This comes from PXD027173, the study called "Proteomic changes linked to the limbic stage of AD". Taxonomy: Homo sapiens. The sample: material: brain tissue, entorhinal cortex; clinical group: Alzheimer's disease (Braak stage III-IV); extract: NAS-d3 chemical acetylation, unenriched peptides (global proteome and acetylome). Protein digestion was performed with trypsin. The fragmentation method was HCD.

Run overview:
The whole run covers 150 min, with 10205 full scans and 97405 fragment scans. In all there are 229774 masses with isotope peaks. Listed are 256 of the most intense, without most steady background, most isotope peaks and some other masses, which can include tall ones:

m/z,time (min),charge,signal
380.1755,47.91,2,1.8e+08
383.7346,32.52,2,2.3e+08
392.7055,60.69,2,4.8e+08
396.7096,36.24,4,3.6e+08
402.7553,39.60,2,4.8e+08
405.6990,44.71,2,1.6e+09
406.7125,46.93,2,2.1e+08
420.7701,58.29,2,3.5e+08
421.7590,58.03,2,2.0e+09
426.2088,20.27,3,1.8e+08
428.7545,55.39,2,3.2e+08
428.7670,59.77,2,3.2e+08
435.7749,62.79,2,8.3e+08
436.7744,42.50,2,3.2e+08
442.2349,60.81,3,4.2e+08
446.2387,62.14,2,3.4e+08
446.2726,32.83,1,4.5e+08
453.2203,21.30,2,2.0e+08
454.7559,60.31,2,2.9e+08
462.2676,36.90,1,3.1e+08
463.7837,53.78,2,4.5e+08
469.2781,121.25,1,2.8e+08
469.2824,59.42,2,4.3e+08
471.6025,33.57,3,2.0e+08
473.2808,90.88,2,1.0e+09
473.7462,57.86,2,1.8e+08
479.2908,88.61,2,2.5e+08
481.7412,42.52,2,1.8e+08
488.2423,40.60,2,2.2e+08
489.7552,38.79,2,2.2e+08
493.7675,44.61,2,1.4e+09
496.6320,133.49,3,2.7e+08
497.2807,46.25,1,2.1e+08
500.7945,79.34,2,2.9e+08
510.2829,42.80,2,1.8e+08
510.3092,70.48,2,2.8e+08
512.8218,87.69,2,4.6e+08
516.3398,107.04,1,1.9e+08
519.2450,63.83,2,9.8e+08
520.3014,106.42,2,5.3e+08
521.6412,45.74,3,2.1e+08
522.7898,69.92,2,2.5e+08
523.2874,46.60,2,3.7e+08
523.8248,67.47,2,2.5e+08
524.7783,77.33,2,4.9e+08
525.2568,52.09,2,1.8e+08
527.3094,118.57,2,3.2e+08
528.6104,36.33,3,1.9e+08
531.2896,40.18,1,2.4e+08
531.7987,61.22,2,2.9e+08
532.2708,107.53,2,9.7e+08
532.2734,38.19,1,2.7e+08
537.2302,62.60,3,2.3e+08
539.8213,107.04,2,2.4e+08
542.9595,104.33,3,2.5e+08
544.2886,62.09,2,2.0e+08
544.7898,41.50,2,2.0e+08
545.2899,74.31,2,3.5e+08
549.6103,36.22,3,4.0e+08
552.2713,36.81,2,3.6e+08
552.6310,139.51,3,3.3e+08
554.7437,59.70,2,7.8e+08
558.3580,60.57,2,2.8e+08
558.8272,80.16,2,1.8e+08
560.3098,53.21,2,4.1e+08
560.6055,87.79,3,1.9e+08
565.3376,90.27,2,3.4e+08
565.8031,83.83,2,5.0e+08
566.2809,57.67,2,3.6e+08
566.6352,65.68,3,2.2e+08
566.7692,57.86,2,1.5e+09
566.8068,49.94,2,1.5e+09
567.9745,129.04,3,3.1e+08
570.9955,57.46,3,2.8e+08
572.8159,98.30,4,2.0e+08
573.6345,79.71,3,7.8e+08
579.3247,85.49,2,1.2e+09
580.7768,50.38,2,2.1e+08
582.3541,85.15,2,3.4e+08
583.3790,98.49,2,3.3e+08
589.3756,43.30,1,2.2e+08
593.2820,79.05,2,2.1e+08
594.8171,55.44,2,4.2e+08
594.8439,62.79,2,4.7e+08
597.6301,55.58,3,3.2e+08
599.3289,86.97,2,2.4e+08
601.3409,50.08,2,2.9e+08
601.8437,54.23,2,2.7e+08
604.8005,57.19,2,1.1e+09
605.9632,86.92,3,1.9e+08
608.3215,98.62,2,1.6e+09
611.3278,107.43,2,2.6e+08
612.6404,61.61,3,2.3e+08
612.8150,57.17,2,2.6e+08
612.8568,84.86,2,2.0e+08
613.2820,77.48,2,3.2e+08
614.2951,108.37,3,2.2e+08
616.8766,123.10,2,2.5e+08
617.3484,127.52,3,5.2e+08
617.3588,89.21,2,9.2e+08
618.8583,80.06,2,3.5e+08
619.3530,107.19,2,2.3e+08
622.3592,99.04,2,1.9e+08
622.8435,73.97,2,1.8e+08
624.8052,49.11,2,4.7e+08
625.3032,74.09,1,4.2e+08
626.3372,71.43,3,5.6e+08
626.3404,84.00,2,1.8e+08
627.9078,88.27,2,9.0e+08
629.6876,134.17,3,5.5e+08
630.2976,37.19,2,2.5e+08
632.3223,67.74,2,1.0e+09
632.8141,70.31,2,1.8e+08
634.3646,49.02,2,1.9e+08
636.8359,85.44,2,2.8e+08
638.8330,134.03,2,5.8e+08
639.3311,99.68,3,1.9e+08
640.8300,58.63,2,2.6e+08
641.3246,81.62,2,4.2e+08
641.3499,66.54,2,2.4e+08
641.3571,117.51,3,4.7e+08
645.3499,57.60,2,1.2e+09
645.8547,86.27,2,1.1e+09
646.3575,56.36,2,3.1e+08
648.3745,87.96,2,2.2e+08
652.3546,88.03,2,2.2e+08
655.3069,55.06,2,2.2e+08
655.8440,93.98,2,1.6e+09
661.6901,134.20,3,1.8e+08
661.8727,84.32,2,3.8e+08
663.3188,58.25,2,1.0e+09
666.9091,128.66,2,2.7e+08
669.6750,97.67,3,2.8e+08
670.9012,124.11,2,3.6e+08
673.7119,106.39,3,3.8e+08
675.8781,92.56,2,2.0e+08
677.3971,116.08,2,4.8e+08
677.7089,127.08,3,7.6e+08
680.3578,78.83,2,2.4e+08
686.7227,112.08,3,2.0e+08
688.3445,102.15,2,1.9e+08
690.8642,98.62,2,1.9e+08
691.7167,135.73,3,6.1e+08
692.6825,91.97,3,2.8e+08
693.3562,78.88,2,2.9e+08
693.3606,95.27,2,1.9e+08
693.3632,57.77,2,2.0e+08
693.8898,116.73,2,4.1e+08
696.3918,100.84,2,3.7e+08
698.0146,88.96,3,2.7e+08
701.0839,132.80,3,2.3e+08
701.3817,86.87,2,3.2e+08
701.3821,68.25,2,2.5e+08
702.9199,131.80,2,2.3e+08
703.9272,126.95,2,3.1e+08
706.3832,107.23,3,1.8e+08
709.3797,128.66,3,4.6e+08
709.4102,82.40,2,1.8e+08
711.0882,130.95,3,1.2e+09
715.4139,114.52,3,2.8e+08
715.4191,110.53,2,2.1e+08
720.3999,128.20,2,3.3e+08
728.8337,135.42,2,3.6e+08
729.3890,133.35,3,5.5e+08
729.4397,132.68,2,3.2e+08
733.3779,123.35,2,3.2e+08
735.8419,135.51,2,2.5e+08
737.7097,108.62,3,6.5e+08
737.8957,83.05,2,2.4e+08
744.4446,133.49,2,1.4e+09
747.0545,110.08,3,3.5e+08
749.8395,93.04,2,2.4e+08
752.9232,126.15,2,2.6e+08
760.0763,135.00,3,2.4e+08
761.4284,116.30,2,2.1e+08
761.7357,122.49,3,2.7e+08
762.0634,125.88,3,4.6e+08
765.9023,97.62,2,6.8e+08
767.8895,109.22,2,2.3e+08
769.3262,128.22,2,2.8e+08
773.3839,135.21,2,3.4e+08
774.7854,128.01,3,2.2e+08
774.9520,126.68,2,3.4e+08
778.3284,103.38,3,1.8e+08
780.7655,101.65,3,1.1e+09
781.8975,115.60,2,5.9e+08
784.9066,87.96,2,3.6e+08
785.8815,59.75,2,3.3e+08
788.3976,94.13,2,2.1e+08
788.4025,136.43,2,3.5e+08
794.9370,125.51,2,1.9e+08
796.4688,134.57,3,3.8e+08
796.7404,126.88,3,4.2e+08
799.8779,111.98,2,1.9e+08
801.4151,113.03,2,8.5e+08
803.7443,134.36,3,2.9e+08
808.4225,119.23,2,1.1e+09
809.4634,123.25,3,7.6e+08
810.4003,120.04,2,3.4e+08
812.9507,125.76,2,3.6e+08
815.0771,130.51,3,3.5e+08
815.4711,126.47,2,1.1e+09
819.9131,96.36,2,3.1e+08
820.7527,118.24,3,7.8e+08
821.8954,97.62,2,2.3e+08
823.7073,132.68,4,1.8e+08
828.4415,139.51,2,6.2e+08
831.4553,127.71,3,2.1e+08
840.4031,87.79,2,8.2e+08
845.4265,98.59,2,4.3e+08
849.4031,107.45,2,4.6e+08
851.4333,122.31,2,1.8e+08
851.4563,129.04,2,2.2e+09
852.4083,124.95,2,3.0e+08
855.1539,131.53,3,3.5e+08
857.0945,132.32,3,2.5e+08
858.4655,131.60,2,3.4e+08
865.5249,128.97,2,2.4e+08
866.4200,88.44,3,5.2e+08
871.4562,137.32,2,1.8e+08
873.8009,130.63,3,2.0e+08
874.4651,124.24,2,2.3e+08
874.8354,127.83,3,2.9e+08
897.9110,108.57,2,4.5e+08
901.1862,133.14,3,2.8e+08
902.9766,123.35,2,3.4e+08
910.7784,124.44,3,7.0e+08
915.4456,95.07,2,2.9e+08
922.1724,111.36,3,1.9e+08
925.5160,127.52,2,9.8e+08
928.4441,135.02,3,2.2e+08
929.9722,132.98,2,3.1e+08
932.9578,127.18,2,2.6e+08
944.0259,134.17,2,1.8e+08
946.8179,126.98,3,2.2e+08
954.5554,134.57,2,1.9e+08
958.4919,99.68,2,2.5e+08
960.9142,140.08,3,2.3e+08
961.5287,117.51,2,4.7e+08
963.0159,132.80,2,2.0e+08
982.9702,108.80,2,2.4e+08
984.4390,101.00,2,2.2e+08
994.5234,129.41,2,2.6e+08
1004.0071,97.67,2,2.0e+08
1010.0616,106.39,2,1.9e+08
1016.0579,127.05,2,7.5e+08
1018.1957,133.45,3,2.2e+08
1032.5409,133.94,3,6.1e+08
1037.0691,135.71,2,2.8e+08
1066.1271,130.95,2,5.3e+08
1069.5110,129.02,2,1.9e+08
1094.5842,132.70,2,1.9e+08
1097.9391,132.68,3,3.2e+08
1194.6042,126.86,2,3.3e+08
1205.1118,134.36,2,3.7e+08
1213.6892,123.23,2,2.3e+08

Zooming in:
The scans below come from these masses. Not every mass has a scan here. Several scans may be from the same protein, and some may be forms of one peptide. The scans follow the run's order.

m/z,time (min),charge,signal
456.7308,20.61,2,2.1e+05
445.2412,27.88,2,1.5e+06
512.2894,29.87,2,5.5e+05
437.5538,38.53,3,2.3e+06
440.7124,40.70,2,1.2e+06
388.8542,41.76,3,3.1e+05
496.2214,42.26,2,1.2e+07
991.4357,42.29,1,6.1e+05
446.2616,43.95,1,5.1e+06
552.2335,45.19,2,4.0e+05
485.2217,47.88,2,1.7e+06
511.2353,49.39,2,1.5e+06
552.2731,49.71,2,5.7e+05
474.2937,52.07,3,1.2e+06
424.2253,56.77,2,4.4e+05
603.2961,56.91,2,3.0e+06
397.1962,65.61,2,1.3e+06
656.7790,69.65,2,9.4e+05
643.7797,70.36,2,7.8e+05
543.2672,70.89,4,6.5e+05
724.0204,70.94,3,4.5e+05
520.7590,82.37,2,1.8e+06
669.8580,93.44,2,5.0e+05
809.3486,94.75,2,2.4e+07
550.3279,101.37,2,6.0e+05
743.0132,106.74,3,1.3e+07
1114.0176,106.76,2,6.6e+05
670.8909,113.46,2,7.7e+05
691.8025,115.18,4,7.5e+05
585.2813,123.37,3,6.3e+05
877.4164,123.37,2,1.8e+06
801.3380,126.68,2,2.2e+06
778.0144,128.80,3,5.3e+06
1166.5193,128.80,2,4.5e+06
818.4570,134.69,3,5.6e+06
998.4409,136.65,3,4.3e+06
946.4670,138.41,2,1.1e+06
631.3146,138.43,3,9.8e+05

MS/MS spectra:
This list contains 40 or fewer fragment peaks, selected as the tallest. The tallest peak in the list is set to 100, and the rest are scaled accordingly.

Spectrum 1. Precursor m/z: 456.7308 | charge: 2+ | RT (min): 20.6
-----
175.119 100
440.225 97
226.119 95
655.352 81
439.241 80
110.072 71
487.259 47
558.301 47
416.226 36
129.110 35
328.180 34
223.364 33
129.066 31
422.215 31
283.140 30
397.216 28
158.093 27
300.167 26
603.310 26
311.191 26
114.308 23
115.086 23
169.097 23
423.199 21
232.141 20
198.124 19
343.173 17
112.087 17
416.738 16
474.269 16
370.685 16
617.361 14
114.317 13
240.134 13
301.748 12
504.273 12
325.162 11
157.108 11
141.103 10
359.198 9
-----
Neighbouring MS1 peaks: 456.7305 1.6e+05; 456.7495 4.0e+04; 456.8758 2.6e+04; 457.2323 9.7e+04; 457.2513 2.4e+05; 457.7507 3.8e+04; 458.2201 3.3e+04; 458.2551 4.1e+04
Best candidate: GAEPAAGPSR
Reliability: 98%
Not ruled out: nothing close
Protein: Rab11 family-interacting protein 5 (RAB11FIP5, Q9BXF6)
Fragment ions:
- imm. R-NH3, 112.087
- b2, 129.066
- y1-H2O, 157.108
- y1-NH3, 158.093
- y1, 175.119
- internal AGP, 226.119
- internal PAA, 240.134
- y7^2, 328.180
- y4, 416.226
- y5, 487.259
- y6, 558.301
- y7, 655.352

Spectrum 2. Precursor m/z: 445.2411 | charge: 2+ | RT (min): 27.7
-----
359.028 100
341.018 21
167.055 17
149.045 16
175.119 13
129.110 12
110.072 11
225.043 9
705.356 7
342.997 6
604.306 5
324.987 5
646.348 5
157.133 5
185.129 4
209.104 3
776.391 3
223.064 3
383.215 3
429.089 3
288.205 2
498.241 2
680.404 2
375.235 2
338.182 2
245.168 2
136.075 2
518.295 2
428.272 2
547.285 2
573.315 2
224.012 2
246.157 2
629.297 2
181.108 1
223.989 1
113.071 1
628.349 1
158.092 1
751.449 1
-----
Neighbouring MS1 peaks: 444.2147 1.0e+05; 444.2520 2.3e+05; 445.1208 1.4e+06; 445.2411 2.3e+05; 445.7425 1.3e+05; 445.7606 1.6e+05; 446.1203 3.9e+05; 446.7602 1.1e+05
Best candidate: LATGGDVTR
Reliability: 90%
Not ruled out: nothing close
Protein: STE20/SPS1-related proline-alanine-rich protein kinase (STK39, Q9UEW8)
Fragment ions:
- a2, 157.133
- y1-NH3, 158.092
- y1, 175.119
- b2, 185.129
- y3, 375.235
- y5, 547.285
- y6, 604.306
- y7, 705.356
- y8, 776.391

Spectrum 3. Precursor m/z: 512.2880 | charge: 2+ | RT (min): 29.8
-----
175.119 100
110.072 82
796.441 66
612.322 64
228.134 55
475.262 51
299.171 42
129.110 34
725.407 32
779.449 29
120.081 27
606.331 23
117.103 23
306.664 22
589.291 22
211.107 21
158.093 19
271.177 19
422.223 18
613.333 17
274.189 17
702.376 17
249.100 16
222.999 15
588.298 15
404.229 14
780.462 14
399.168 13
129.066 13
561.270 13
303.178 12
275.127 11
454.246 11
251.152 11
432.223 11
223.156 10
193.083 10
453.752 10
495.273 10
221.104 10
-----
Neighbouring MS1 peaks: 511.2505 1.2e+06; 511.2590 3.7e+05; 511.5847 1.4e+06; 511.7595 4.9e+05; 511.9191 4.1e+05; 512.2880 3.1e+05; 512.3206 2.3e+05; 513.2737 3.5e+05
Best candidate: VQALHATGAR
Reliability: 99%
Not ruled out: nothing close
Protein: L-xylulose reductase (DCXR, Q7Z4W1)
Fragment ions:
- imm. H, 110.072
- internal GA, 129.066
- y1-NH3, 158.093
- y1, 175.119
- b2-NH3, 211.107
- internal LH-CO, 223.156
- b2, 228.134
- internal LH, 251.152
- a3, 271.177
- b3, 299.171
- y3, 303.178
- y6^2, 306.664
- y4, 404.229
- y9-H2O^2, 453.752
- y9-NH3^2, 454.246
- y5, 475.262
- y6, 612.322
- y7, 725.407
- y8, 796.441

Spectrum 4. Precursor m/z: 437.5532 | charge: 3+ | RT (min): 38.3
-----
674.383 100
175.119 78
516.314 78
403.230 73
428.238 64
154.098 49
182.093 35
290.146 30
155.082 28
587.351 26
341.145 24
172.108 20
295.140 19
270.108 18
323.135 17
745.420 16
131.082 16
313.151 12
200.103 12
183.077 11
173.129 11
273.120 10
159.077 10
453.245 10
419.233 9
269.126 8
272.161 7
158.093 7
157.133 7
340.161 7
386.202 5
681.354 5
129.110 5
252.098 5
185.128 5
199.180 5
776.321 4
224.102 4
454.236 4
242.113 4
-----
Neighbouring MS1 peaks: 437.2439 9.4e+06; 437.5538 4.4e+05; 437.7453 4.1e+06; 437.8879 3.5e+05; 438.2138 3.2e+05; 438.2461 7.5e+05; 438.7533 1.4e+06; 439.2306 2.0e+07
Best candidate: SLNQAADDHALR
Reliability: 35%
Not ruled out: nothing close
Protein: Dual specificity calcium/calmodulin-dependent 3',5'-cyclic nucleotide phosphodiesterase 1B (PDE1B, Q01064), if the peptide is right
Fragment ions:
- y1-NH3, 158.093
- a2, 173.129
- y1, 175.119

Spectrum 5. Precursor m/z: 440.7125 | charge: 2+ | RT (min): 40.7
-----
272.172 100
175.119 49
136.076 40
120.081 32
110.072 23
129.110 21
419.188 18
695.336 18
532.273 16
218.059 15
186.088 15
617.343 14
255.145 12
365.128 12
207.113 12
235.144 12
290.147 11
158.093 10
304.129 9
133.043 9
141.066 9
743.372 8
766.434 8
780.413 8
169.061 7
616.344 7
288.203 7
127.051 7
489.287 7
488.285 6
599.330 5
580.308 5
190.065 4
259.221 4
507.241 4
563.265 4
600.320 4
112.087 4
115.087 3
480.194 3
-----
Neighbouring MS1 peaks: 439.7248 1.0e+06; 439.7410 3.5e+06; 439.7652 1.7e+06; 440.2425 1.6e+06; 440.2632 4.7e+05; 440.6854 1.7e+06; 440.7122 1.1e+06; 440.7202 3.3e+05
Best candidate: ANYLEDR
Reliability: 99%
Not ruled out: nothing close
Protein: Syntaxin-binding protein 3 (STXBP3, O00186)
Fragment ions:
- imm. R-NH3, 112.087
- imm. Y, 136.076
- a2, 158.093
- b2-NH3, 169.061
- y1, 175.119
- b2, 186.088
- y2, 290.147
- y3, 419.188
- y4, 532.273
- y5, 695.336

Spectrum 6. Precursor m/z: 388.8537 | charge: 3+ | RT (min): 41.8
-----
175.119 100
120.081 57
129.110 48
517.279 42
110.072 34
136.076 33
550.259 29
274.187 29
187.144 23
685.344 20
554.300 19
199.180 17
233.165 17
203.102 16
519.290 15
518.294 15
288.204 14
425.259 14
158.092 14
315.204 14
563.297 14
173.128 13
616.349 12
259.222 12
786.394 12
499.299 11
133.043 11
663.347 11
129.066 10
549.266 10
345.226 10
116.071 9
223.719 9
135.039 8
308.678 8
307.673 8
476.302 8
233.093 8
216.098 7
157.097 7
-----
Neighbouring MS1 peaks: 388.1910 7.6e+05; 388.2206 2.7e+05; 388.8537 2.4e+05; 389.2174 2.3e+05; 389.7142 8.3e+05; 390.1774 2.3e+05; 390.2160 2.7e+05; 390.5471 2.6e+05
Best candidate: TNYTMEHIR
Reliability: 99%
Not ruled out: nothing close
Protein: Alpha-actinin-1 (ACTN1, P12814) (or a close relative)
Fragment ions:
- imm. H, 110.072
- imm. Y, 136.076
- y1-NH3, 158.092
- y1, 175.119
- b2, 216.098
- y2, 288.204
- y3, 425.259
- y4, 554.300
- y5, 685.344
- y6, 786.394

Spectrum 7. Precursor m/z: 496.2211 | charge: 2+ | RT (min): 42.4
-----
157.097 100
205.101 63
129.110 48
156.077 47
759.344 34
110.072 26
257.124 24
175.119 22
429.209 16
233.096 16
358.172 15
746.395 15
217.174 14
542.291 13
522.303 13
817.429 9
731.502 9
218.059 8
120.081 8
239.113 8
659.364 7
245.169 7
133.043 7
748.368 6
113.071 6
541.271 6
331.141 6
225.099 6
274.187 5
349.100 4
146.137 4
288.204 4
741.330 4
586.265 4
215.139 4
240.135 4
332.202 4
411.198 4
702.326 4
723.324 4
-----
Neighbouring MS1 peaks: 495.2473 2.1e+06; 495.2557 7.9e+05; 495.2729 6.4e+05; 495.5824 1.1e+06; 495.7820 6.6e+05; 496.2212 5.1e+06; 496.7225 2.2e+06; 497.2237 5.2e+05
Best candidate: TMGC[Carbamidomethyl]LATTH
Reliability: 99%
Not ruled out: nothing close
Protein: 4-aminobutyrate aminotransferase, mitochondrial (ABAT, P80404)
Fragment ions:
- imm. H, 110.072
- imm. C(cam), 133.043
- y1, 156.077
- a2, 205.101
- internal GC[Carbamidomethyl], 218.059
- b2, 233.096
- y2-H2O, 239.113
- y2, 257.124
- internal GC[Carbamidomethyl]L, 331.141
- internal MGC[Carbamidomethyl], 349.100
- y3, 358.172
- y4-H2O, 411.198
- y4, 429.209
- y5, 542.291
- y6, 702.326
- y7-H2O, 741.330
- y7, 759.344

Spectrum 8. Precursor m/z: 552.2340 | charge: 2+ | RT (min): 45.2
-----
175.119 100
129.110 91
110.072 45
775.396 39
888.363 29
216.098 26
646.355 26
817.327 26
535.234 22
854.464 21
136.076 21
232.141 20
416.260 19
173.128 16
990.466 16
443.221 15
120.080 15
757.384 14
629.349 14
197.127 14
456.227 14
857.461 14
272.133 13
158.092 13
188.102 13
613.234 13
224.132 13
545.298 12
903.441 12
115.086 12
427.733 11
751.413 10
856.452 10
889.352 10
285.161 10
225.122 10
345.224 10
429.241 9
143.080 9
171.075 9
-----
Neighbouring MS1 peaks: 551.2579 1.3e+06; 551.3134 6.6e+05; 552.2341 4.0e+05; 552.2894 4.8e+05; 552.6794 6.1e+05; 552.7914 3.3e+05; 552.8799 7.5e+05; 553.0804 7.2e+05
Best candidate: NTAGFYC[Carbamidomethyl]DR
Reliability: 98%
Not ruled out: nothing close
Protein: Laminin subunit gamma-1 (LAMC1, P11047)
Fragment ions:
- imm. F, 120.080
- imm. Y, 136.076
- y1-NH3, 158.092
- y1, 175.119
- a2, 188.102
- b2, 216.098
- y2-H2O, 272.133
- y4, 613.234
- y6, 817.327
- y7, 888.363

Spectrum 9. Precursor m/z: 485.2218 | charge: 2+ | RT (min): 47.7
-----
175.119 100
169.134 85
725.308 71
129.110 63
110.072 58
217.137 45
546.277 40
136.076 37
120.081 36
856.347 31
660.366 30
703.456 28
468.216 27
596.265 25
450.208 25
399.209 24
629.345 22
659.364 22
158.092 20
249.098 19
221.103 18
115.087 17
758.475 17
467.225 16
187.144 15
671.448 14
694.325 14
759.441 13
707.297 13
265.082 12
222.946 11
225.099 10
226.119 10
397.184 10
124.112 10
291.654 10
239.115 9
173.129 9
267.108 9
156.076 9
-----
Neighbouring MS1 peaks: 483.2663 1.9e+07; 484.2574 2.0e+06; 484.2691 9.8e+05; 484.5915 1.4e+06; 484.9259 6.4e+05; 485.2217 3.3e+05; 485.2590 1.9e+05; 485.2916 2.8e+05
Best candidate: LMEEYER
Reliability: 95%
Not ruled out: nothing close
Protein: Alpha-actinin-2 (ACTN2, P35609)
Fragment ions:
- imm. Y, 136.076
- y1-NH3, 158.092
- y1, 175.119
- a2, 217.137
- y3, 467.225
- y4, 596.265
- y5-H2O, 707.297
- y5, 725.308
- y6, 856.347
Further peaks fit a co-eluting peptide: ASHTAPQVLFSHR [z=3] - b4 397.184, y3 399.209, b5 468.216, y4 546.277, y5 659.364

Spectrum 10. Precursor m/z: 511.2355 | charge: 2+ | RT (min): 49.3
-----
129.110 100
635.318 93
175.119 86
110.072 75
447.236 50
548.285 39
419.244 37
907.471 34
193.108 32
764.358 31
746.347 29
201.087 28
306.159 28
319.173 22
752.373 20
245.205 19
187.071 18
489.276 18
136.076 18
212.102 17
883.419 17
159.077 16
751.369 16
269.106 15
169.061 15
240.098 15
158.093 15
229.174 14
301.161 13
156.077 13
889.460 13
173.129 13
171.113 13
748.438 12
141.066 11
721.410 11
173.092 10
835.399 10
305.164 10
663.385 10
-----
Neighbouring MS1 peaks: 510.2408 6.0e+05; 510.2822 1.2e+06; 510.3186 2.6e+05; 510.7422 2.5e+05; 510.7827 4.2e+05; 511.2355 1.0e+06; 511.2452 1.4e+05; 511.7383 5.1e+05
Best candidate: EGAESELMR
Reliability: 99%
Not ruled out: nothing close
Protein: Proenkephalin-B (PDYN, P01213)
Fragment ions:
- y1-NH3, 158.093
- a2, 159.077
- b2-H2O, 169.061
- internal AE-CO, 173.092
- y1, 175.119
- b2, 187.071
- internal AE, 201.087
- b3-H2O, 240.098
- y2, 306.159
- y3, 419.244
- y4, 548.285
- y5, 635.318
- y6-H2O, 746.347
- y6, 764.358
- y7, 835.399

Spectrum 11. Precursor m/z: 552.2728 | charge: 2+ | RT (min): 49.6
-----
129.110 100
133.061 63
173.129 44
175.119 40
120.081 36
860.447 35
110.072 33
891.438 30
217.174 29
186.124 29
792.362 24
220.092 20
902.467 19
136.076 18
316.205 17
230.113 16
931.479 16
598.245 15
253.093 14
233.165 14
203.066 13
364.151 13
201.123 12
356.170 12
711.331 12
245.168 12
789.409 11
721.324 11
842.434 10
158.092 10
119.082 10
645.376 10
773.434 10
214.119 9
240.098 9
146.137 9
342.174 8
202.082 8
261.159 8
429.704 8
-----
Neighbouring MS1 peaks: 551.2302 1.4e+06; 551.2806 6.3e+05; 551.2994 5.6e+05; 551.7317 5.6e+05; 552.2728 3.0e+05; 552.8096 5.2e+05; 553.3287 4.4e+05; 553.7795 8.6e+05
Best candidate: DHHAHLFLN
Reliability: 98%
Not ruled out: nothing close
Protein: 4-aminobutyrate aminotransferase, mitochondrial (ABAT, P80404)
Fragment ions:
- imm. H, 110.072
- imm. F, 120.081
- y1, 133.061
- b2, 253.093
- b6^2, 356.170
- b7^2, 429.704
- b5, 598.245
- b6, 711.331

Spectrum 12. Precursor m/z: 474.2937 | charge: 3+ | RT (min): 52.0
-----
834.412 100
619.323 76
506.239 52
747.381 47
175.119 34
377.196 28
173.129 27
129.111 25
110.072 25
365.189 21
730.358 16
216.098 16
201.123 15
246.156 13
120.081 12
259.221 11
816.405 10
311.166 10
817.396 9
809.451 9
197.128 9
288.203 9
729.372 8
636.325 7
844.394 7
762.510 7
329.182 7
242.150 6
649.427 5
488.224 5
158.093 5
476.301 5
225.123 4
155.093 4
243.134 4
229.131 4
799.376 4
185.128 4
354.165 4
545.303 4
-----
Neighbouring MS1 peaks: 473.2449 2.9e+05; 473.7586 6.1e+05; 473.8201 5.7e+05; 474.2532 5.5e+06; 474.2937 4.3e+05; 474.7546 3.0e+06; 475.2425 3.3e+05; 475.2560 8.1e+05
Best candidate: not identified
Some peaks fit a peptide that may have been co-isolated: ISQLEMAR [z=2] - y1 175.119, b2 201.123, y2 246.156, b3 329.182, y3 377.196, y4 506.239, y5 619.323, y6 747.381, y7 834.412

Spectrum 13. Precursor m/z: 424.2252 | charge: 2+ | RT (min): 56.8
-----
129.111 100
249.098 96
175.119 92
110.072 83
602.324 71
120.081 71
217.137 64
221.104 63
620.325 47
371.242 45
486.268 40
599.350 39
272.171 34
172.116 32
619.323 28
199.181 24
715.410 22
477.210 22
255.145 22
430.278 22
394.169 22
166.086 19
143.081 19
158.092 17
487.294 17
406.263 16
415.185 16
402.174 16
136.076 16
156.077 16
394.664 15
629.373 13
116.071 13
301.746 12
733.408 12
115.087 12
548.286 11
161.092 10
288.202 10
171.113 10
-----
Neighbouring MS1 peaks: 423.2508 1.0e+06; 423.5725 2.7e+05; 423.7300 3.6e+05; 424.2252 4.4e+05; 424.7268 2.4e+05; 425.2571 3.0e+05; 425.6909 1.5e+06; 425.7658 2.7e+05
Best candidate: [Gln->pyro-Glu]-QHLDVPR
Reliability: 99%
Not ruled out: nothing close
Protein: Sorbin and SH3 domain-containing protein 2 (SORBS2, O94875)
Fragment ions:
- imm. H, 110.072
- y1-NH3, 158.092
- y1, 175.119
- a2, 221.104
- b2, 249.098
- y2-NH3, 255.145
- y2, 272.171
- y3, 371.242
- b4, 477.210
- y4, 486.268
- y5, 599.350

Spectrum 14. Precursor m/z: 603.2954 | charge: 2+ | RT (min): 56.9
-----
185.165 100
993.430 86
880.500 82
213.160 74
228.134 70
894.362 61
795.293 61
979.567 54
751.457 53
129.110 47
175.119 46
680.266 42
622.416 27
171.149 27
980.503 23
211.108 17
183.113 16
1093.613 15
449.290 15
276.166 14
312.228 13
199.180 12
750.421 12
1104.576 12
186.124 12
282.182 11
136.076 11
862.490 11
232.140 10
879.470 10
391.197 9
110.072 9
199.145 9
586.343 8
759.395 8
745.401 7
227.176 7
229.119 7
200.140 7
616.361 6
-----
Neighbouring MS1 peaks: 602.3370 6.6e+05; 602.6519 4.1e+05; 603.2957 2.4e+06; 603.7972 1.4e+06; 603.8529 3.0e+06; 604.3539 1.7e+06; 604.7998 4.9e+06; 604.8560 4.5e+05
Best candidate: LVVVDC[Carbamidomethyl]ESER
Reliability: 99%
Not ruled out: nothing close
Protein: Glutamate receptor 1 (GRIA1, P42261)
Fragment ions:
- internal VV-CO, 171.149
- y1, 175.119
- a2, 185.165
- internal VV, 199.145
- b2, 213.160
- b3, 312.228
- y3, 391.197
- y5, 680.266
- y6, 795.293
- y7, 894.362
- y8, 993.430

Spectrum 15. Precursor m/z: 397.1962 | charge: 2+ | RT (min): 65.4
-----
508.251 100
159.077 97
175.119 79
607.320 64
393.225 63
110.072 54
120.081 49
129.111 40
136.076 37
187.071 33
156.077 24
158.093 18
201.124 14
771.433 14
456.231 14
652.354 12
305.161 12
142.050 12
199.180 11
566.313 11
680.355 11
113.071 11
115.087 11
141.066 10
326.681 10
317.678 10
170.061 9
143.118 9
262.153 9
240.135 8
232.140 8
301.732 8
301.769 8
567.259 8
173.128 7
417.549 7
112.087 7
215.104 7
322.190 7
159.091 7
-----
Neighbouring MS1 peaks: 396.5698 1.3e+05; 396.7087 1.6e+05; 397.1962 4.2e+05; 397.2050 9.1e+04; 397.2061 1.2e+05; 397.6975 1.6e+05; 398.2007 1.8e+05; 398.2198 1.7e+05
Best candidate: ADVDAFR
Reliability: 99%
Not ruled out: nothing close
Protein: Isoform 3 of Cysteine--tRNA ligase, cytoplasmic (CARS1, P49589-3)
Fragment ions:
- imm. R-NH3, 112.087
- imm. F, 120.081
- y1-NH3, 158.093
- a2, 159.077
- y1, 175.119
- b2, 187.071
- internal DV, 215.104
- y2-NH3, 305.161
- y2, 322.190
- y3, 393.225
- y4, 508.251
- y5, 607.320

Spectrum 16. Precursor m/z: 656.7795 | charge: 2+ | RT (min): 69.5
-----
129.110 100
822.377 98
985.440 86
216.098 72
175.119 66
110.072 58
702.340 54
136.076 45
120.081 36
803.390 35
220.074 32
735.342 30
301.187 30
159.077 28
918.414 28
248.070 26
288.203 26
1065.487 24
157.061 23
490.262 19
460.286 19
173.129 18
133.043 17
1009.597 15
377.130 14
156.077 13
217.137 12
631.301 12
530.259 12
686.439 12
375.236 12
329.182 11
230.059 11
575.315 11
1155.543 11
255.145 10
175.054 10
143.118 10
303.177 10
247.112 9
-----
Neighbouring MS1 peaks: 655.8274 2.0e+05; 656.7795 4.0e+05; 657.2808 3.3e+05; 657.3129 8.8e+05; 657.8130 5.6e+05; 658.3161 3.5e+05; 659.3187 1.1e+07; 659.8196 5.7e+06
Best candidate: C[Carbamidomethyl]SFDTPDDSIR
Reliability: 99%
Not ruled out: nothing close
Protein: 4-aminobutyrate aminotransferase, mitochondrial (ABAT, P80404)
Fragment ions:
- imm. F, 120.081
- a1, 133.043
- y1, 175.119
- a2, 220.074
- b2-H2O, 230.059
- b2, 248.070
- y2, 288.203
- y3, 375.236
- b3-H2O, 377.130
- y4, 490.262
- y6, 702.340
- y7, 803.390
- y8, 918.414
- y9, 1065.487

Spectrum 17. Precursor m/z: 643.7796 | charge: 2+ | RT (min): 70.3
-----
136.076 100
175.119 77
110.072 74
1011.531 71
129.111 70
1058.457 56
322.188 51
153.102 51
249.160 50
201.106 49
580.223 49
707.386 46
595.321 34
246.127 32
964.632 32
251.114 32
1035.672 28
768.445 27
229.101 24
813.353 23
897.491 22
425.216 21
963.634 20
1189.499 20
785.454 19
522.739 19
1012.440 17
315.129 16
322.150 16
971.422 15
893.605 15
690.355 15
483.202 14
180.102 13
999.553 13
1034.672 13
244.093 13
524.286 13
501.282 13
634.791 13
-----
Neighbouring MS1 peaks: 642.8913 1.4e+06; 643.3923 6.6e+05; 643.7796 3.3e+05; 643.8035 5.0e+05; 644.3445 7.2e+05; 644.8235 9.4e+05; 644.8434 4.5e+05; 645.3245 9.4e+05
Best candidate: PMSSASMASDFR
Reliability: 99%
Not ruled out: nothing close
Protein: Sorbin and SH3 domain-containing protein 2 (SORBS2, O94875)
Fragment ions:
- y1, 175.119
- a2, 201.106
- b2, 229.101
- y2, 322.188
- y7, 813.353
- y9, 971.422
- y10, 1058.457
- y11, 1189.499

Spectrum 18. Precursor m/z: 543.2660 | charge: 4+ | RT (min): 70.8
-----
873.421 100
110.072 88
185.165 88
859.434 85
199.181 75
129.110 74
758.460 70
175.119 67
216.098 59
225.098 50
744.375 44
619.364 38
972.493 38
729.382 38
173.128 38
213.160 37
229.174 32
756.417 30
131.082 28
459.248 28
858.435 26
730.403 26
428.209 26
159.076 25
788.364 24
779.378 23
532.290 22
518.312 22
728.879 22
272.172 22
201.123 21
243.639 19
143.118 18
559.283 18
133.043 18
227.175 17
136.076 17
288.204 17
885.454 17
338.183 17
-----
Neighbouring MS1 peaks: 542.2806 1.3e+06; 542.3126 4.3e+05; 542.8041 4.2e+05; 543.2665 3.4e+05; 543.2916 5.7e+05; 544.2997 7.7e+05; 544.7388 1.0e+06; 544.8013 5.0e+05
Best candidate: ASISHVTC[Carbamidomethyl]VDQSEHTMVLR
Reliability: 99%
Not ruled out: nothing close
Protein: Phospholipid transfer protein C2CD2L (C2CD2L, O14523)
Fragment ions:
- imm. H, 110.072
- a2, 131.082
- imm. C(cam), 133.043
- b2, 159.076
- y1, 175.119
- y2, 288.204
- internal ISH, 338.183
- y4, 518.312
- y5, 619.364
- y6, 756.417
- y13^2, 788.364
- y7, 885.454
- y8, 972.493

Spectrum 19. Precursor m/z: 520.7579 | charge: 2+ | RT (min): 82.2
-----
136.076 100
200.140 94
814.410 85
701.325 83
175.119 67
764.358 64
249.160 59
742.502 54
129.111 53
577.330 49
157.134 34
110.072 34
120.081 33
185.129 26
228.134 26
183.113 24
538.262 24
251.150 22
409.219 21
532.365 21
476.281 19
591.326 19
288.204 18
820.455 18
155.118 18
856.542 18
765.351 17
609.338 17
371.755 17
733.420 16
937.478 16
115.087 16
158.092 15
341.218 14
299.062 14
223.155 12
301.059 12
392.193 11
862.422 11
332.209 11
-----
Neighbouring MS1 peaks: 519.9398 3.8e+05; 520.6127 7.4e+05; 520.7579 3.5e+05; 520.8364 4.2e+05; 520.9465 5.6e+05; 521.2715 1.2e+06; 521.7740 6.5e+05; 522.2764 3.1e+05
Best candidate: YITMDELR
Reliability: 60%
Not ruled out: nothing close
Protein: Alpha-actinin-1 (ACTN1, P12814), if the peptide is right
Fragment ions:
- imm. Y, 136.076
- y1-NH3, 158.092
- y1, 175.119
- a2, 249.160
- y2, 288.204
- y6, 764.358

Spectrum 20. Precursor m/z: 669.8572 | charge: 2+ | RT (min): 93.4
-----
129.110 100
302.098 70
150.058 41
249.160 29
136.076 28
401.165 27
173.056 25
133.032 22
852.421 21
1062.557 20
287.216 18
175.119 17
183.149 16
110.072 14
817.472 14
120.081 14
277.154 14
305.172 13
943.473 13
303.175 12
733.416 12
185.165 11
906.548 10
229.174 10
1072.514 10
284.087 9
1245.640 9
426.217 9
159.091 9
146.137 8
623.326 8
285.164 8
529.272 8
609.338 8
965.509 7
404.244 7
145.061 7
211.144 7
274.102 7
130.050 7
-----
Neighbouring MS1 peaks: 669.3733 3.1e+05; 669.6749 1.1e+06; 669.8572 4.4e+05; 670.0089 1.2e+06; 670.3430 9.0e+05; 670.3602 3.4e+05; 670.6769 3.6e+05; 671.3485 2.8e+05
Best candidate: YLPLNEAVYTR
Reliability: 99%
Not ruled out: nothing close
Protein: Long-chain fatty acid transport protein 1 (SLC27A1, Q6PCB7)
Fragment ions:
- imm. Y, 136.076
- y1, 175.119
- a2, 249.160
- b2, 277.154
- y5^2, 305.172
- y5, 609.338
- y7, 852.421
- y8, 965.509
- y9, 1062.557

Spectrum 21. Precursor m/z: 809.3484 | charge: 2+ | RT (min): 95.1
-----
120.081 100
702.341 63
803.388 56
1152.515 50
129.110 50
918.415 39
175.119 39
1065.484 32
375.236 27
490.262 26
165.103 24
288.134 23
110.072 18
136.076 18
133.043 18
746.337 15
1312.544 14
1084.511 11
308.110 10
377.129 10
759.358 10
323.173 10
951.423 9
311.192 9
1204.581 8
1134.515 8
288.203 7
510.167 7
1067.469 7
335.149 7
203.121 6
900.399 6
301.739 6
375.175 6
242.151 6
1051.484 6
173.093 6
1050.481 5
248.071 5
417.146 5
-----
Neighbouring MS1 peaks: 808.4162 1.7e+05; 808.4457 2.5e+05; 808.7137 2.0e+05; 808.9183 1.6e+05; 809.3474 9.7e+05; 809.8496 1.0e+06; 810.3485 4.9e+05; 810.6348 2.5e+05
Compared with scan 16, the neutral mass is about 305.14 Da heavier. Recurring here: that scan's y1, y2, y3, y4, y6, y7, y8 and y9.
Best candidate: GTFC[Carbamidomethyl]SFDTPDDSIR
Reliability: 99%
Not ruled out: nothing close
Protein: 4-aminobutyrate aminotransferase, mitochondrial (ABAT, P80404)
Fragment ions:
- imm. F, 120.081
- imm. C(cam), 133.043
- y1, 175.119
- internal C[Carbamidomethyl]S, 248.071
- b3-H2O, 288.134
- y2, 288.203
- y3, 375.236
- y4, 490.262
- internal C[Carbamidomethyl]SFD, 510.167
- y6, 702.341
- y7, 803.388
- y8-H2O, 900.399
- y8, 918.415
- y9, 1065.484
- y10-H2O, 1134.515
- y10, 1152.515
- y11, 1312.544

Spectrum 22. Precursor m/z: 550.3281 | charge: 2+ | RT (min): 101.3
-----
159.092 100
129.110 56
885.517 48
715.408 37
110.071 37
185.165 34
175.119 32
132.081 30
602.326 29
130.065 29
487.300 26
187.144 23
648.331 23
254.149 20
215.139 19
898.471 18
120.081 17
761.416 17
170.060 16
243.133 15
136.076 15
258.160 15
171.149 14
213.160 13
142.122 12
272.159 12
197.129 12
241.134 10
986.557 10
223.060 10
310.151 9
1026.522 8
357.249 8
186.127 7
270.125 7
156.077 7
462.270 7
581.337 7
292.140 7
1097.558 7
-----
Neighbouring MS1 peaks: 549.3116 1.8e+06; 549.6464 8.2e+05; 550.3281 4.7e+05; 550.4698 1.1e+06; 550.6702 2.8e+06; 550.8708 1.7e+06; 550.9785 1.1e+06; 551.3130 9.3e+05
Best candidate: LTGLLDLQAR
Reliability: 99%
Not ruled out: nothing close
Protein: 4-aminobutyrate aminotransferase, mitochondrial (ABAT, P80404)
Fragment ions:
- y1, 175.119
- a2, 187.144
- b2-H2O, 197.129
- b2, 215.139
- b3-H2O, 254.149
- b3, 272.159
- y4, 487.300
- y5, 602.326
- y6, 715.408
- y8, 885.517
- y9, 986.557

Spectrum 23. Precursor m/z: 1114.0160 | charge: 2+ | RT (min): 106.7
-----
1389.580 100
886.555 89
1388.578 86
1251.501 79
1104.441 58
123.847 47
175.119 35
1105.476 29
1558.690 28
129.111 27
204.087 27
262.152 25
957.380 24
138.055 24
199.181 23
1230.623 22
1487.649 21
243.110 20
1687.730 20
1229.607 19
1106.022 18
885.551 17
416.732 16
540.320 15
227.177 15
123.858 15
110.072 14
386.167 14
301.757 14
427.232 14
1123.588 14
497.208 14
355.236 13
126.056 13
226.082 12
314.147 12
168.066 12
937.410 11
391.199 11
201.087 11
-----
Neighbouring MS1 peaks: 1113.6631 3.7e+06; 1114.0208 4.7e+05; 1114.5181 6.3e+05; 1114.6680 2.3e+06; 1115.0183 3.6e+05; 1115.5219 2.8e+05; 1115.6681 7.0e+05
Best candidate: IIQNAEAVHFFC[Carbamidomethyl]NYEESR
Reliability: 99%
Not ruled out: nothing close
Protein: 4-aminobutyrate aminotransferase, mitochondrial (ABAT, P80404)
Fragment ions:
- imm. H, 110.072
- y1, 175.119
- a2, 199.181
- internal AE, 201.087
- b2, 227.177
- internal QN, 243.110
- y2, 262.152
- internal QNA, 314.147
- b3, 355.236
- internal NAEA, 386.167
- y3, 391.199
- internal IQNA, 427.232
- b5, 540.320
- y7, 957.380
- y8, 1104.441
- b10, 1123.588
- y9, 1251.501
- y10, 1388.578
- y10 13C, 1389.580
- y11, 1487.649
- y12, 1558.690
- y13, 1687.730

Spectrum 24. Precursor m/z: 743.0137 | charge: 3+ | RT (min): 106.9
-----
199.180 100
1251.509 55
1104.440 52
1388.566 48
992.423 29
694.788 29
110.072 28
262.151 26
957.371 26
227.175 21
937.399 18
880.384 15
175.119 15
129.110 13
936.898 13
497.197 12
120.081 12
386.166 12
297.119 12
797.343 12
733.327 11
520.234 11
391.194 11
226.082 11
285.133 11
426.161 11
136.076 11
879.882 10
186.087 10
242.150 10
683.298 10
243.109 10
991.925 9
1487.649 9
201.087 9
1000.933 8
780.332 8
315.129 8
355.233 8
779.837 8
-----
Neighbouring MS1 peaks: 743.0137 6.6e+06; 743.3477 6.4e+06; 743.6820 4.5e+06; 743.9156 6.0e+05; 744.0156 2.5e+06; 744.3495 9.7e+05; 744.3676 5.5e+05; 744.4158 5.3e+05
The same neutral mass as scan 23, in a different charge state and at about the same time. Shared peaks include that scan's y1, y2, y3, y7, y8, y9, y10 and y11.
Best candidate: IIQNAEAVHFFC[Carbamidomethyl]NYEESR
Reliability: 99%
Not ruled out: nothing close
Protein: 4-aminobutyrate aminotransferase, mitochondrial (ABAT, P80404)
Fragment ions:
- imm. H, 110.072
- imm. F, 120.081
- imm. Y, 136.076
- y1, 175.119
- internal NA, 186.087
- a2, 199.180
- internal AE, 201.087
- b2, 227.175
- internal IQ, 242.150
- internal QN, 243.109
- y2, 262.151
- internal HF, 285.133
- internal NAE-H2O, 297.119
- internal NAE, 315.129
- b3, 355.233
- internal NAEA, 386.166
- y3, 391.194
- y4, 520.234
- y5, 683.298
- y10^2, 694.788
- y12^2, 779.837
- y12^2 13C, 780.332
- y6, 797.343
- y14^2, 879.882
- y14^2 13C, 880.384
- y15^2, 936.898
- y15^2 13C, 937.399
- y7, 957.371
- y16-H2O^2, 991.925
- y16-NH3^2, 992.423
- y16^2, 1000.933
- y8, 1104.440
- y9, 1251.509
- y10, 1388.566
- y11, 1487.649

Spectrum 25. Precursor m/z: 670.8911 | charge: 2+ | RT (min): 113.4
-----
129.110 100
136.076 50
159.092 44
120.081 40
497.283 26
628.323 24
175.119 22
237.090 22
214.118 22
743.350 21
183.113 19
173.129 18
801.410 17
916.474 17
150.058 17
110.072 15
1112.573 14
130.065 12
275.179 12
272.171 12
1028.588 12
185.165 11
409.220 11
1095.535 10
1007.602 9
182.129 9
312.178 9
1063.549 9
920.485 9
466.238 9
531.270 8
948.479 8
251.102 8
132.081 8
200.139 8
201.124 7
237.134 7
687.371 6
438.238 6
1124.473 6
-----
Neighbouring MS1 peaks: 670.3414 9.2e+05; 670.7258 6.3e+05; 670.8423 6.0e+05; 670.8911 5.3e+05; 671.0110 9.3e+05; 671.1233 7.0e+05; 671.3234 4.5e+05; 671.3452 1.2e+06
Best candidate: VNVTVRPGLAMAL
Reliability: 55%
Not ruled out: ASERGVRLSLPR, 15%
Protein: D-dopachrome decarboxylase (DDT, P30046) (or a close relative), if the peptide is right
Fragment ions, assuming the first:
- b2, 214.118
- b10, 1007.602
- y10, 1028.588

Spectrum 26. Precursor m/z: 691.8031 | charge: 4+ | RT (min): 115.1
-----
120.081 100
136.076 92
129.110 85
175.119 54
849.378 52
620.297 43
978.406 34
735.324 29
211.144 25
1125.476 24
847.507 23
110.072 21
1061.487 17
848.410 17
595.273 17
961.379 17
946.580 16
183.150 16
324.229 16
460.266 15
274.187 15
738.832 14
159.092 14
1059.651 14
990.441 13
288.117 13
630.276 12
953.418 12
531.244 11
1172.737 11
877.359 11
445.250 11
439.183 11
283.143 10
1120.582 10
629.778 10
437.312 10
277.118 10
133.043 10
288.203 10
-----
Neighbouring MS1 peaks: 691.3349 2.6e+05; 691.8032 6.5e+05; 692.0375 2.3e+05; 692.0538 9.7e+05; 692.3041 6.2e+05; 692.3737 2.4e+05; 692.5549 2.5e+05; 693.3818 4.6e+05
Best candidate: FPHHDNELAQSEAYFENDC[Carbamidomethyl]WVR
Reliability: 99%
Not ruled out: nothing close
Protein: Isoform 3 of Cysteine--tRNA ligase, cytoplasmic (CARS1, P49589-3) (or a close relative)
Fragment ions:
- imm. H, 110.072
- imm. F, 120.081
- imm. C(cam), 133.043
- imm. Y, 136.076
- imm. W, 159.092
- y1, 175.119
- y2, 274.187
- internal FE, 277.118
- internal SEA, 288.117
- b7^2, 439.183
- y3, 460.266
- b9^2, 531.244
- b10^2, 595.273
- y4, 620.297
- b11-H2O^2, 629.778
- b11-NH3^2, 630.276
- y5, 735.324
- b13^2, 738.832
- b7, 877.359
- y7-NH3, 961.379
- y7, 978.406
- b8, 990.441
- b9, 1061.487
- y8, 1125.476

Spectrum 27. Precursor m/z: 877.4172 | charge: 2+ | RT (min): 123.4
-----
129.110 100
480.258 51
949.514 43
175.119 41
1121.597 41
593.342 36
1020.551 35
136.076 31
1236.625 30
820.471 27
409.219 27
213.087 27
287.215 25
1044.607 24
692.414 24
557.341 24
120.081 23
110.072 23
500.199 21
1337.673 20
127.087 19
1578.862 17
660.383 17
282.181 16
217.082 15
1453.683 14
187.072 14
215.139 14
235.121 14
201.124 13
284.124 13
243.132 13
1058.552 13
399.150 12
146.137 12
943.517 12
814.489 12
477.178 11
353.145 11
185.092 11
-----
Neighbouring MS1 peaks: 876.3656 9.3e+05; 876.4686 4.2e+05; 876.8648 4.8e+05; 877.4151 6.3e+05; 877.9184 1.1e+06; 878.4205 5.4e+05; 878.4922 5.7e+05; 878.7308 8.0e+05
Best candidate: ETADTDTAEQVIASFR
Reliability: 99%
Not ruled out: nothing close
Protein: Alpha-actinin-2 (ACTN2, P35609)
Fragment ions:
- imm. F, 120.081
- y1, 175.119
- internal AD, 187.072
- b2-H2O, 213.087
- internal DT, 217.082
- b3-H2O, 284.124
- b4-H2O, 399.150
- y3, 409.219
- y4, 480.258
- b5-H2O, 500.199
- y5, 593.342
- y6, 692.414
- y7, 820.471
- y8, 949.514
- y9, 1020.551
- y10, 1121.597
- y11, 1236.625
- y12, 1337.673

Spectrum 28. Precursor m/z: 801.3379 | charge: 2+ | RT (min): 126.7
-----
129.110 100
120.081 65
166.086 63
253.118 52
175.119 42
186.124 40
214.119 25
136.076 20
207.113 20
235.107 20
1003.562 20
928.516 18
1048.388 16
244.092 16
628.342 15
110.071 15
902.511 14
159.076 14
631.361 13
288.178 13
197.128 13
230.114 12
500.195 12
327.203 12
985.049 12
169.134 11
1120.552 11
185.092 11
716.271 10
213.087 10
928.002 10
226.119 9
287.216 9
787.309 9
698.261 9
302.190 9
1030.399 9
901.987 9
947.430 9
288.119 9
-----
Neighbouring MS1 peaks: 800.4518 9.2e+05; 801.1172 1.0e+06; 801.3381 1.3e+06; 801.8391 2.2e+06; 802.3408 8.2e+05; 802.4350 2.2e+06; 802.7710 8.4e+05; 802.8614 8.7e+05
Best candidate: ETADTDTADQVMASF
Reliability: 60%
Not ruled out: nothing close
Protein: Alpha-actinin-1 (ACTN1, P12814), if the peptide is right
Fragment ions:
- imm. F, 120.081
- y1, 166.086
- b2-H2O, 213.087
- y2-H2O, 235.107
- y2, 253.118
- internal TAD, 288.119
- b5-H2O, 500.195
- b7-H2O, 716.271
- b8-H2O, 787.309
- b10-H2O, 1030.399
- b10, 1048.388

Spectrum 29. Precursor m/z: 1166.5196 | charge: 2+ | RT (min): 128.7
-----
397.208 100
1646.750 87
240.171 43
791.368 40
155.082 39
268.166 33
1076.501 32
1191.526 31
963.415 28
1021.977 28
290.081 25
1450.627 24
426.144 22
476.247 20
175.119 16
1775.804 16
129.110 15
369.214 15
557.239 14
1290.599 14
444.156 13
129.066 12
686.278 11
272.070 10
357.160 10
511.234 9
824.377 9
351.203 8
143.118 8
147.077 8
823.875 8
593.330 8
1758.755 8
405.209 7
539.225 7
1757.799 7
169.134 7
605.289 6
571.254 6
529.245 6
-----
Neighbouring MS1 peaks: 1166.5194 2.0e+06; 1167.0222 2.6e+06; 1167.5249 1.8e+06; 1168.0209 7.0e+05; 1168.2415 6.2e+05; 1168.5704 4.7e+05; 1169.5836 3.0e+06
Best candidate: EC[Carbamidomethyl]PGIEPVC[Carbamidomethyl]VDLGDWEATER
Reliability: 99%
Not ruled out: nothing close
Protein: L-xylulose reductase (DCXR, Q7Z4W1)
Fragment ions:
- internal PG, 155.082
- y1, 175.119
- internal PGI, 268.166
- b2-H2O, 272.070
- b2, 290.081
- internal PVC[Carbamidomethyl], 357.160
- internal PGIE, 397.208
- y3, 405.209
- b4-H2O, 426.144
- b4, 444.156
- y4, 476.247
- a5, 529.245
- b5-H2O, 539.225
- b5, 557.239
- internal PVC[Carbamidomethyl]VD, 571.254
- internal PGIEPV, 593.330
- y5, 605.289
- b6, 686.278
- y6, 791.368
- y14^2, 823.875
- y14^2 13C, 824.377
- y8, 963.415
- y18^2, 1021.977
- y9, 1076.501
- y10, 1191.526
- y11, 1290.599
- y12, 1450.627
- y14, 1646.750
- y15-NH3, 1758.755
- y15, 1775.804

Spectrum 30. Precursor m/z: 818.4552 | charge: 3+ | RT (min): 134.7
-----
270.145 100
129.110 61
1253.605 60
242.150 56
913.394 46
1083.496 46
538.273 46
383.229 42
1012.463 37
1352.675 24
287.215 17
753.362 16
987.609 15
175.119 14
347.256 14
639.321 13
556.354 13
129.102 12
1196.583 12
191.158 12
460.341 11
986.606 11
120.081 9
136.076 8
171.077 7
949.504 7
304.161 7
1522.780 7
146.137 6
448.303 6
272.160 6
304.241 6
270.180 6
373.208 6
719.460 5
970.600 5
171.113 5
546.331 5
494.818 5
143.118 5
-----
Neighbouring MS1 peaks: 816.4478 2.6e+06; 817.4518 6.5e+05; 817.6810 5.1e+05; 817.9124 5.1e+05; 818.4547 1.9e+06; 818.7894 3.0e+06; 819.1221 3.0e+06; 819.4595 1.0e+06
Best candidate: MAGVLKKTTGLVGLAVC[Carbamidomethyl]NTPHER picked at isotope +1
Reliability: 90%
Not ruled out: nothing close
Protein: NADH dehydrogenase [ubiquinone] 1 alpha subcomplex subunit 5 (NDUFA5, Q16718)
Fragment ions:
- internal GL-CO, 143.118
- internal GL, 171.113
- y1, 175.119
- internal GLA, 242.150
- internal GVL, 270.180
- internal TGL, 272.160
- y2, 304.161
- internal TTGL, 373.208
- y4, 538.273
- y5, 639.321
- y6, 753.362
- y7, 913.394
- y8, 1012.463
- y9, 1083.496
- y10, 1196.583
- y11, 1253.605
- y12, 1352.675
- y14, 1522.780

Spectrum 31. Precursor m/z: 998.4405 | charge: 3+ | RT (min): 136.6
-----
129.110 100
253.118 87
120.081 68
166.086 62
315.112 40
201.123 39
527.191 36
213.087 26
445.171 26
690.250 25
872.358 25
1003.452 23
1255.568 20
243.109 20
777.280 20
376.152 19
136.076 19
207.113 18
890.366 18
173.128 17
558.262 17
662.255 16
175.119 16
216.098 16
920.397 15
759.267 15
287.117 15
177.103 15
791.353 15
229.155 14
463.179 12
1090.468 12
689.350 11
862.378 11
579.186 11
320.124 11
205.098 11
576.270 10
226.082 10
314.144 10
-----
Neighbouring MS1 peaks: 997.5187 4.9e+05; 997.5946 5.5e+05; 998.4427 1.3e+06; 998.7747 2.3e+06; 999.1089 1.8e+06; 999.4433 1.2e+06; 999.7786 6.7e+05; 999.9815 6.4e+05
Best candidate: GFSQEELETC[Carbamidomethyl]MINQAPGC[Carbamidomethyl]PDYSILSF
Reliability: 60%
Not ruled out: nothing close
Protein: 4-aminobutyrate aminotransferase, mitochondrial (ABAT, P80404), if the peptide is right
Fragment ions:
- imm. F, 120.081
- imm. Y, 136.076
- y1, 166.086
- a2, 177.103
- b2, 205.098
- y2, 253.118
- internal NQA, 314.144
- internal PGC[Carbamidomethyl], 315.112
- internal PDY, 376.152
- internal PDYS, 463.179
- internal PGC[Carbamidomethyl]PD, 527.191
- internal PDYSI, 576.270
- internal PDYSIL, 689.350
- b7, 791.353
- b8, 920.397
- y11, 1255.568

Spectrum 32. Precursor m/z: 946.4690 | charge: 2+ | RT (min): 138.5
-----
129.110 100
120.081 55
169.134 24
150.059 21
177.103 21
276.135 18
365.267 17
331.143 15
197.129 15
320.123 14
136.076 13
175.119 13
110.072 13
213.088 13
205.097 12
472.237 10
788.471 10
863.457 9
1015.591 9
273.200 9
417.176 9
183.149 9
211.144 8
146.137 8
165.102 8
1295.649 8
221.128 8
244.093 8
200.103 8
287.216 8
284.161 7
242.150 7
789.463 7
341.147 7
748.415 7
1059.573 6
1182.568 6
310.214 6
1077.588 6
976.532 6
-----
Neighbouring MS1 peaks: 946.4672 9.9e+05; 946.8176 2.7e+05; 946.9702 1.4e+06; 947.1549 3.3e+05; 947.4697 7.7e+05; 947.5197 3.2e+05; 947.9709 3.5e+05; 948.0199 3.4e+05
Best candidate: GFDPVSTVLHELTFQAM
Reliability: 85%
Not ruled out: nothing close
Protein: Syntaxin-binding protein 3 (STXBP3, O00186)
Fragment ions:
- imm. H, 110.072
- imm. F, 120.081
- y1, 150.059
- a2, 177.103
- b2, 205.097
- internal PVS, 284.161
- b3, 320.123
- y3-H2O, 331.143
- b4, 417.176
- b11, 1182.568
- b12, 1295.649

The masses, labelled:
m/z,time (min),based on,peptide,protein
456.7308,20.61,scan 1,GAEPAAGPSR,RAB11FIP5
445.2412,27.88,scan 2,LATGGDVTR,STK39
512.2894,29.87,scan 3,VQALHATGAR,DCXR
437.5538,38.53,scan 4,SLNQAADDHALR (only a guess),"PDE1B, if the peptide is right"
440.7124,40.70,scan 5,ANYLEDR,STXBP3
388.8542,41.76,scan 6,TNYTMEHIR,ACTN1 (or a close relative)
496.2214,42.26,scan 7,TMGC[Carbamidomethyl]LATTH,ABAT
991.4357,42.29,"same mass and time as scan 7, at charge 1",TMGC[Carbamidomethyl]LATTH,ABAT
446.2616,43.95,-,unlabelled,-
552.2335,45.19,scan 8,NTAGFYC[Carbamidomethyl]DR,LAMC1
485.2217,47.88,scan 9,LMEEYER,ACTN2
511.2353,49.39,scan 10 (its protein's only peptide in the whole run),EGAESELMR,PDYN (rests on one peptide)
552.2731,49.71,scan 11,DHHAHLFLN,ABAT
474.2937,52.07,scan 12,unlabelled,-
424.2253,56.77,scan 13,[Gln->pyro-Glu]-QHLDVPR,SORBS2
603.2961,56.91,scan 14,LVVVDC[Carbamidomethyl]ESER,GRIA1
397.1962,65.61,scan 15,ADVDAFR,CARS1
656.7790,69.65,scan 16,C[Carbamidomethyl]SFDTPDDSIR,ABAT
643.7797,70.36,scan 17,PMSSASMASDFR,SORBS2
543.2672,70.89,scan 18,ASISHVTC[Carbamidomethyl]VDQSEHTMVLR,C2CD2L
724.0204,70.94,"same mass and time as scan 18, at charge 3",ASISHVTC[Carbamidomethyl]VDQSEHTMVLR,C2CD2L
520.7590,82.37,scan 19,YITMDELR (uncertain),"ACTN1, if the peptide is right"
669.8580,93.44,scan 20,YLPLNEAVYTR,SLC27A1
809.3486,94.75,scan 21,GTFC[Carbamidomethyl]SFDTPDDSIR,ABAT
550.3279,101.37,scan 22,LTGLLDLQAR,ABAT
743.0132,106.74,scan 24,IIQNAEAVHFFC[Carbamidomethyl]NYEESR,ABAT
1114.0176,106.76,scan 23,IIQNAEAVHFFC[Carbamidomethyl]NYEESR,ABAT
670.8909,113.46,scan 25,VNVTVRPGLAMAL (uncertain),"DDT (or a close relative), if the peptide is right"
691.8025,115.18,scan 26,FPHHDNELAQSEAYFENDC[Carbamidomethyl]WVR,CARS1 (or a close relative)
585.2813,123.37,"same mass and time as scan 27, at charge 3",ETADTDTAEQVIASFR,ACTN2
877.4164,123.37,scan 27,ETADTDTAEQVIASFR,ACTN2
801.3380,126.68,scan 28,ETADTDTADQVMASF (uncertain),"ACTN1, if the peptide is right"
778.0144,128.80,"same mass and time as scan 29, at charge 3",EC[Carbamidomethyl]PGIEPVC[Carbamidomethyl]VDLGDWEATER,DCXR
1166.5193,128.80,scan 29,EC[Carbamidomethyl]PGIEPVC[Carbamidomethyl]VDLGDWEATER,DCXR
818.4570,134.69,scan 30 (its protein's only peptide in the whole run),MAGVLKKTTGLVGLAVC[Carbamidomethyl]NTPHER picked at isotope +1,NDUFA5 (rests on one peptide)
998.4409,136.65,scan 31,GFSQEELETC[Carbamidomethyl]MINQAPGC[Carbamidomethyl]PDYSILSF (uncertain),"ABAT, if the peptide is right"
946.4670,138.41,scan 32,GFDPVSTVLHELTFQAM,STXBP3
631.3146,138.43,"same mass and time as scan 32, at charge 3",GFDPVSTVLHELTFQAM,STXBP3

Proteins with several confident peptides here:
- Scans 3 and 29: 2 peptides of L-xylulose reductase (DCXR, Q7Z4W1). These scans cover residues 24-33 and 50-69 of its 244 residues.
- Scans 5 and 32: 2 peptides of Syntaxin-binding protein 3 (STXBP3, O00186). These scans cover residues 241-257 and 519-525 of its 592 residues.
- Scans 7, 11, 16, 21, 22, 23 and 24: 6 peptides of 4-aminobutyrate aminotransferase, mitochondrial (ABAT, P80404). These scans cover residues 64-81, 221-229, 416-425, 437-450 and 482-490 of its 500 residues. Scan 31 may belong here too.
- Scans 9 and 27: 2 peptides of Alpha-actinin-2 (ACTN2, P35609). These scans cover residues 282-288 and 821-836 of its 894 residues.
- Scans 13 and 17: 2 peptides of Sorbin and SH3 domain-containing protein 2 (SORBS2, O94875). These scans cover residues 243-254 and 340-346 of its 1100 residues.
- Scans 15 and 26: 2 peptides of Isoform 3 of Cysteine--tRNA ligase, cytoplasmic (CARS1, P49589-3). These scans cover residues 46-52 and 454-475 of its 831 residues. 1 of the peptides could also come from a close relative.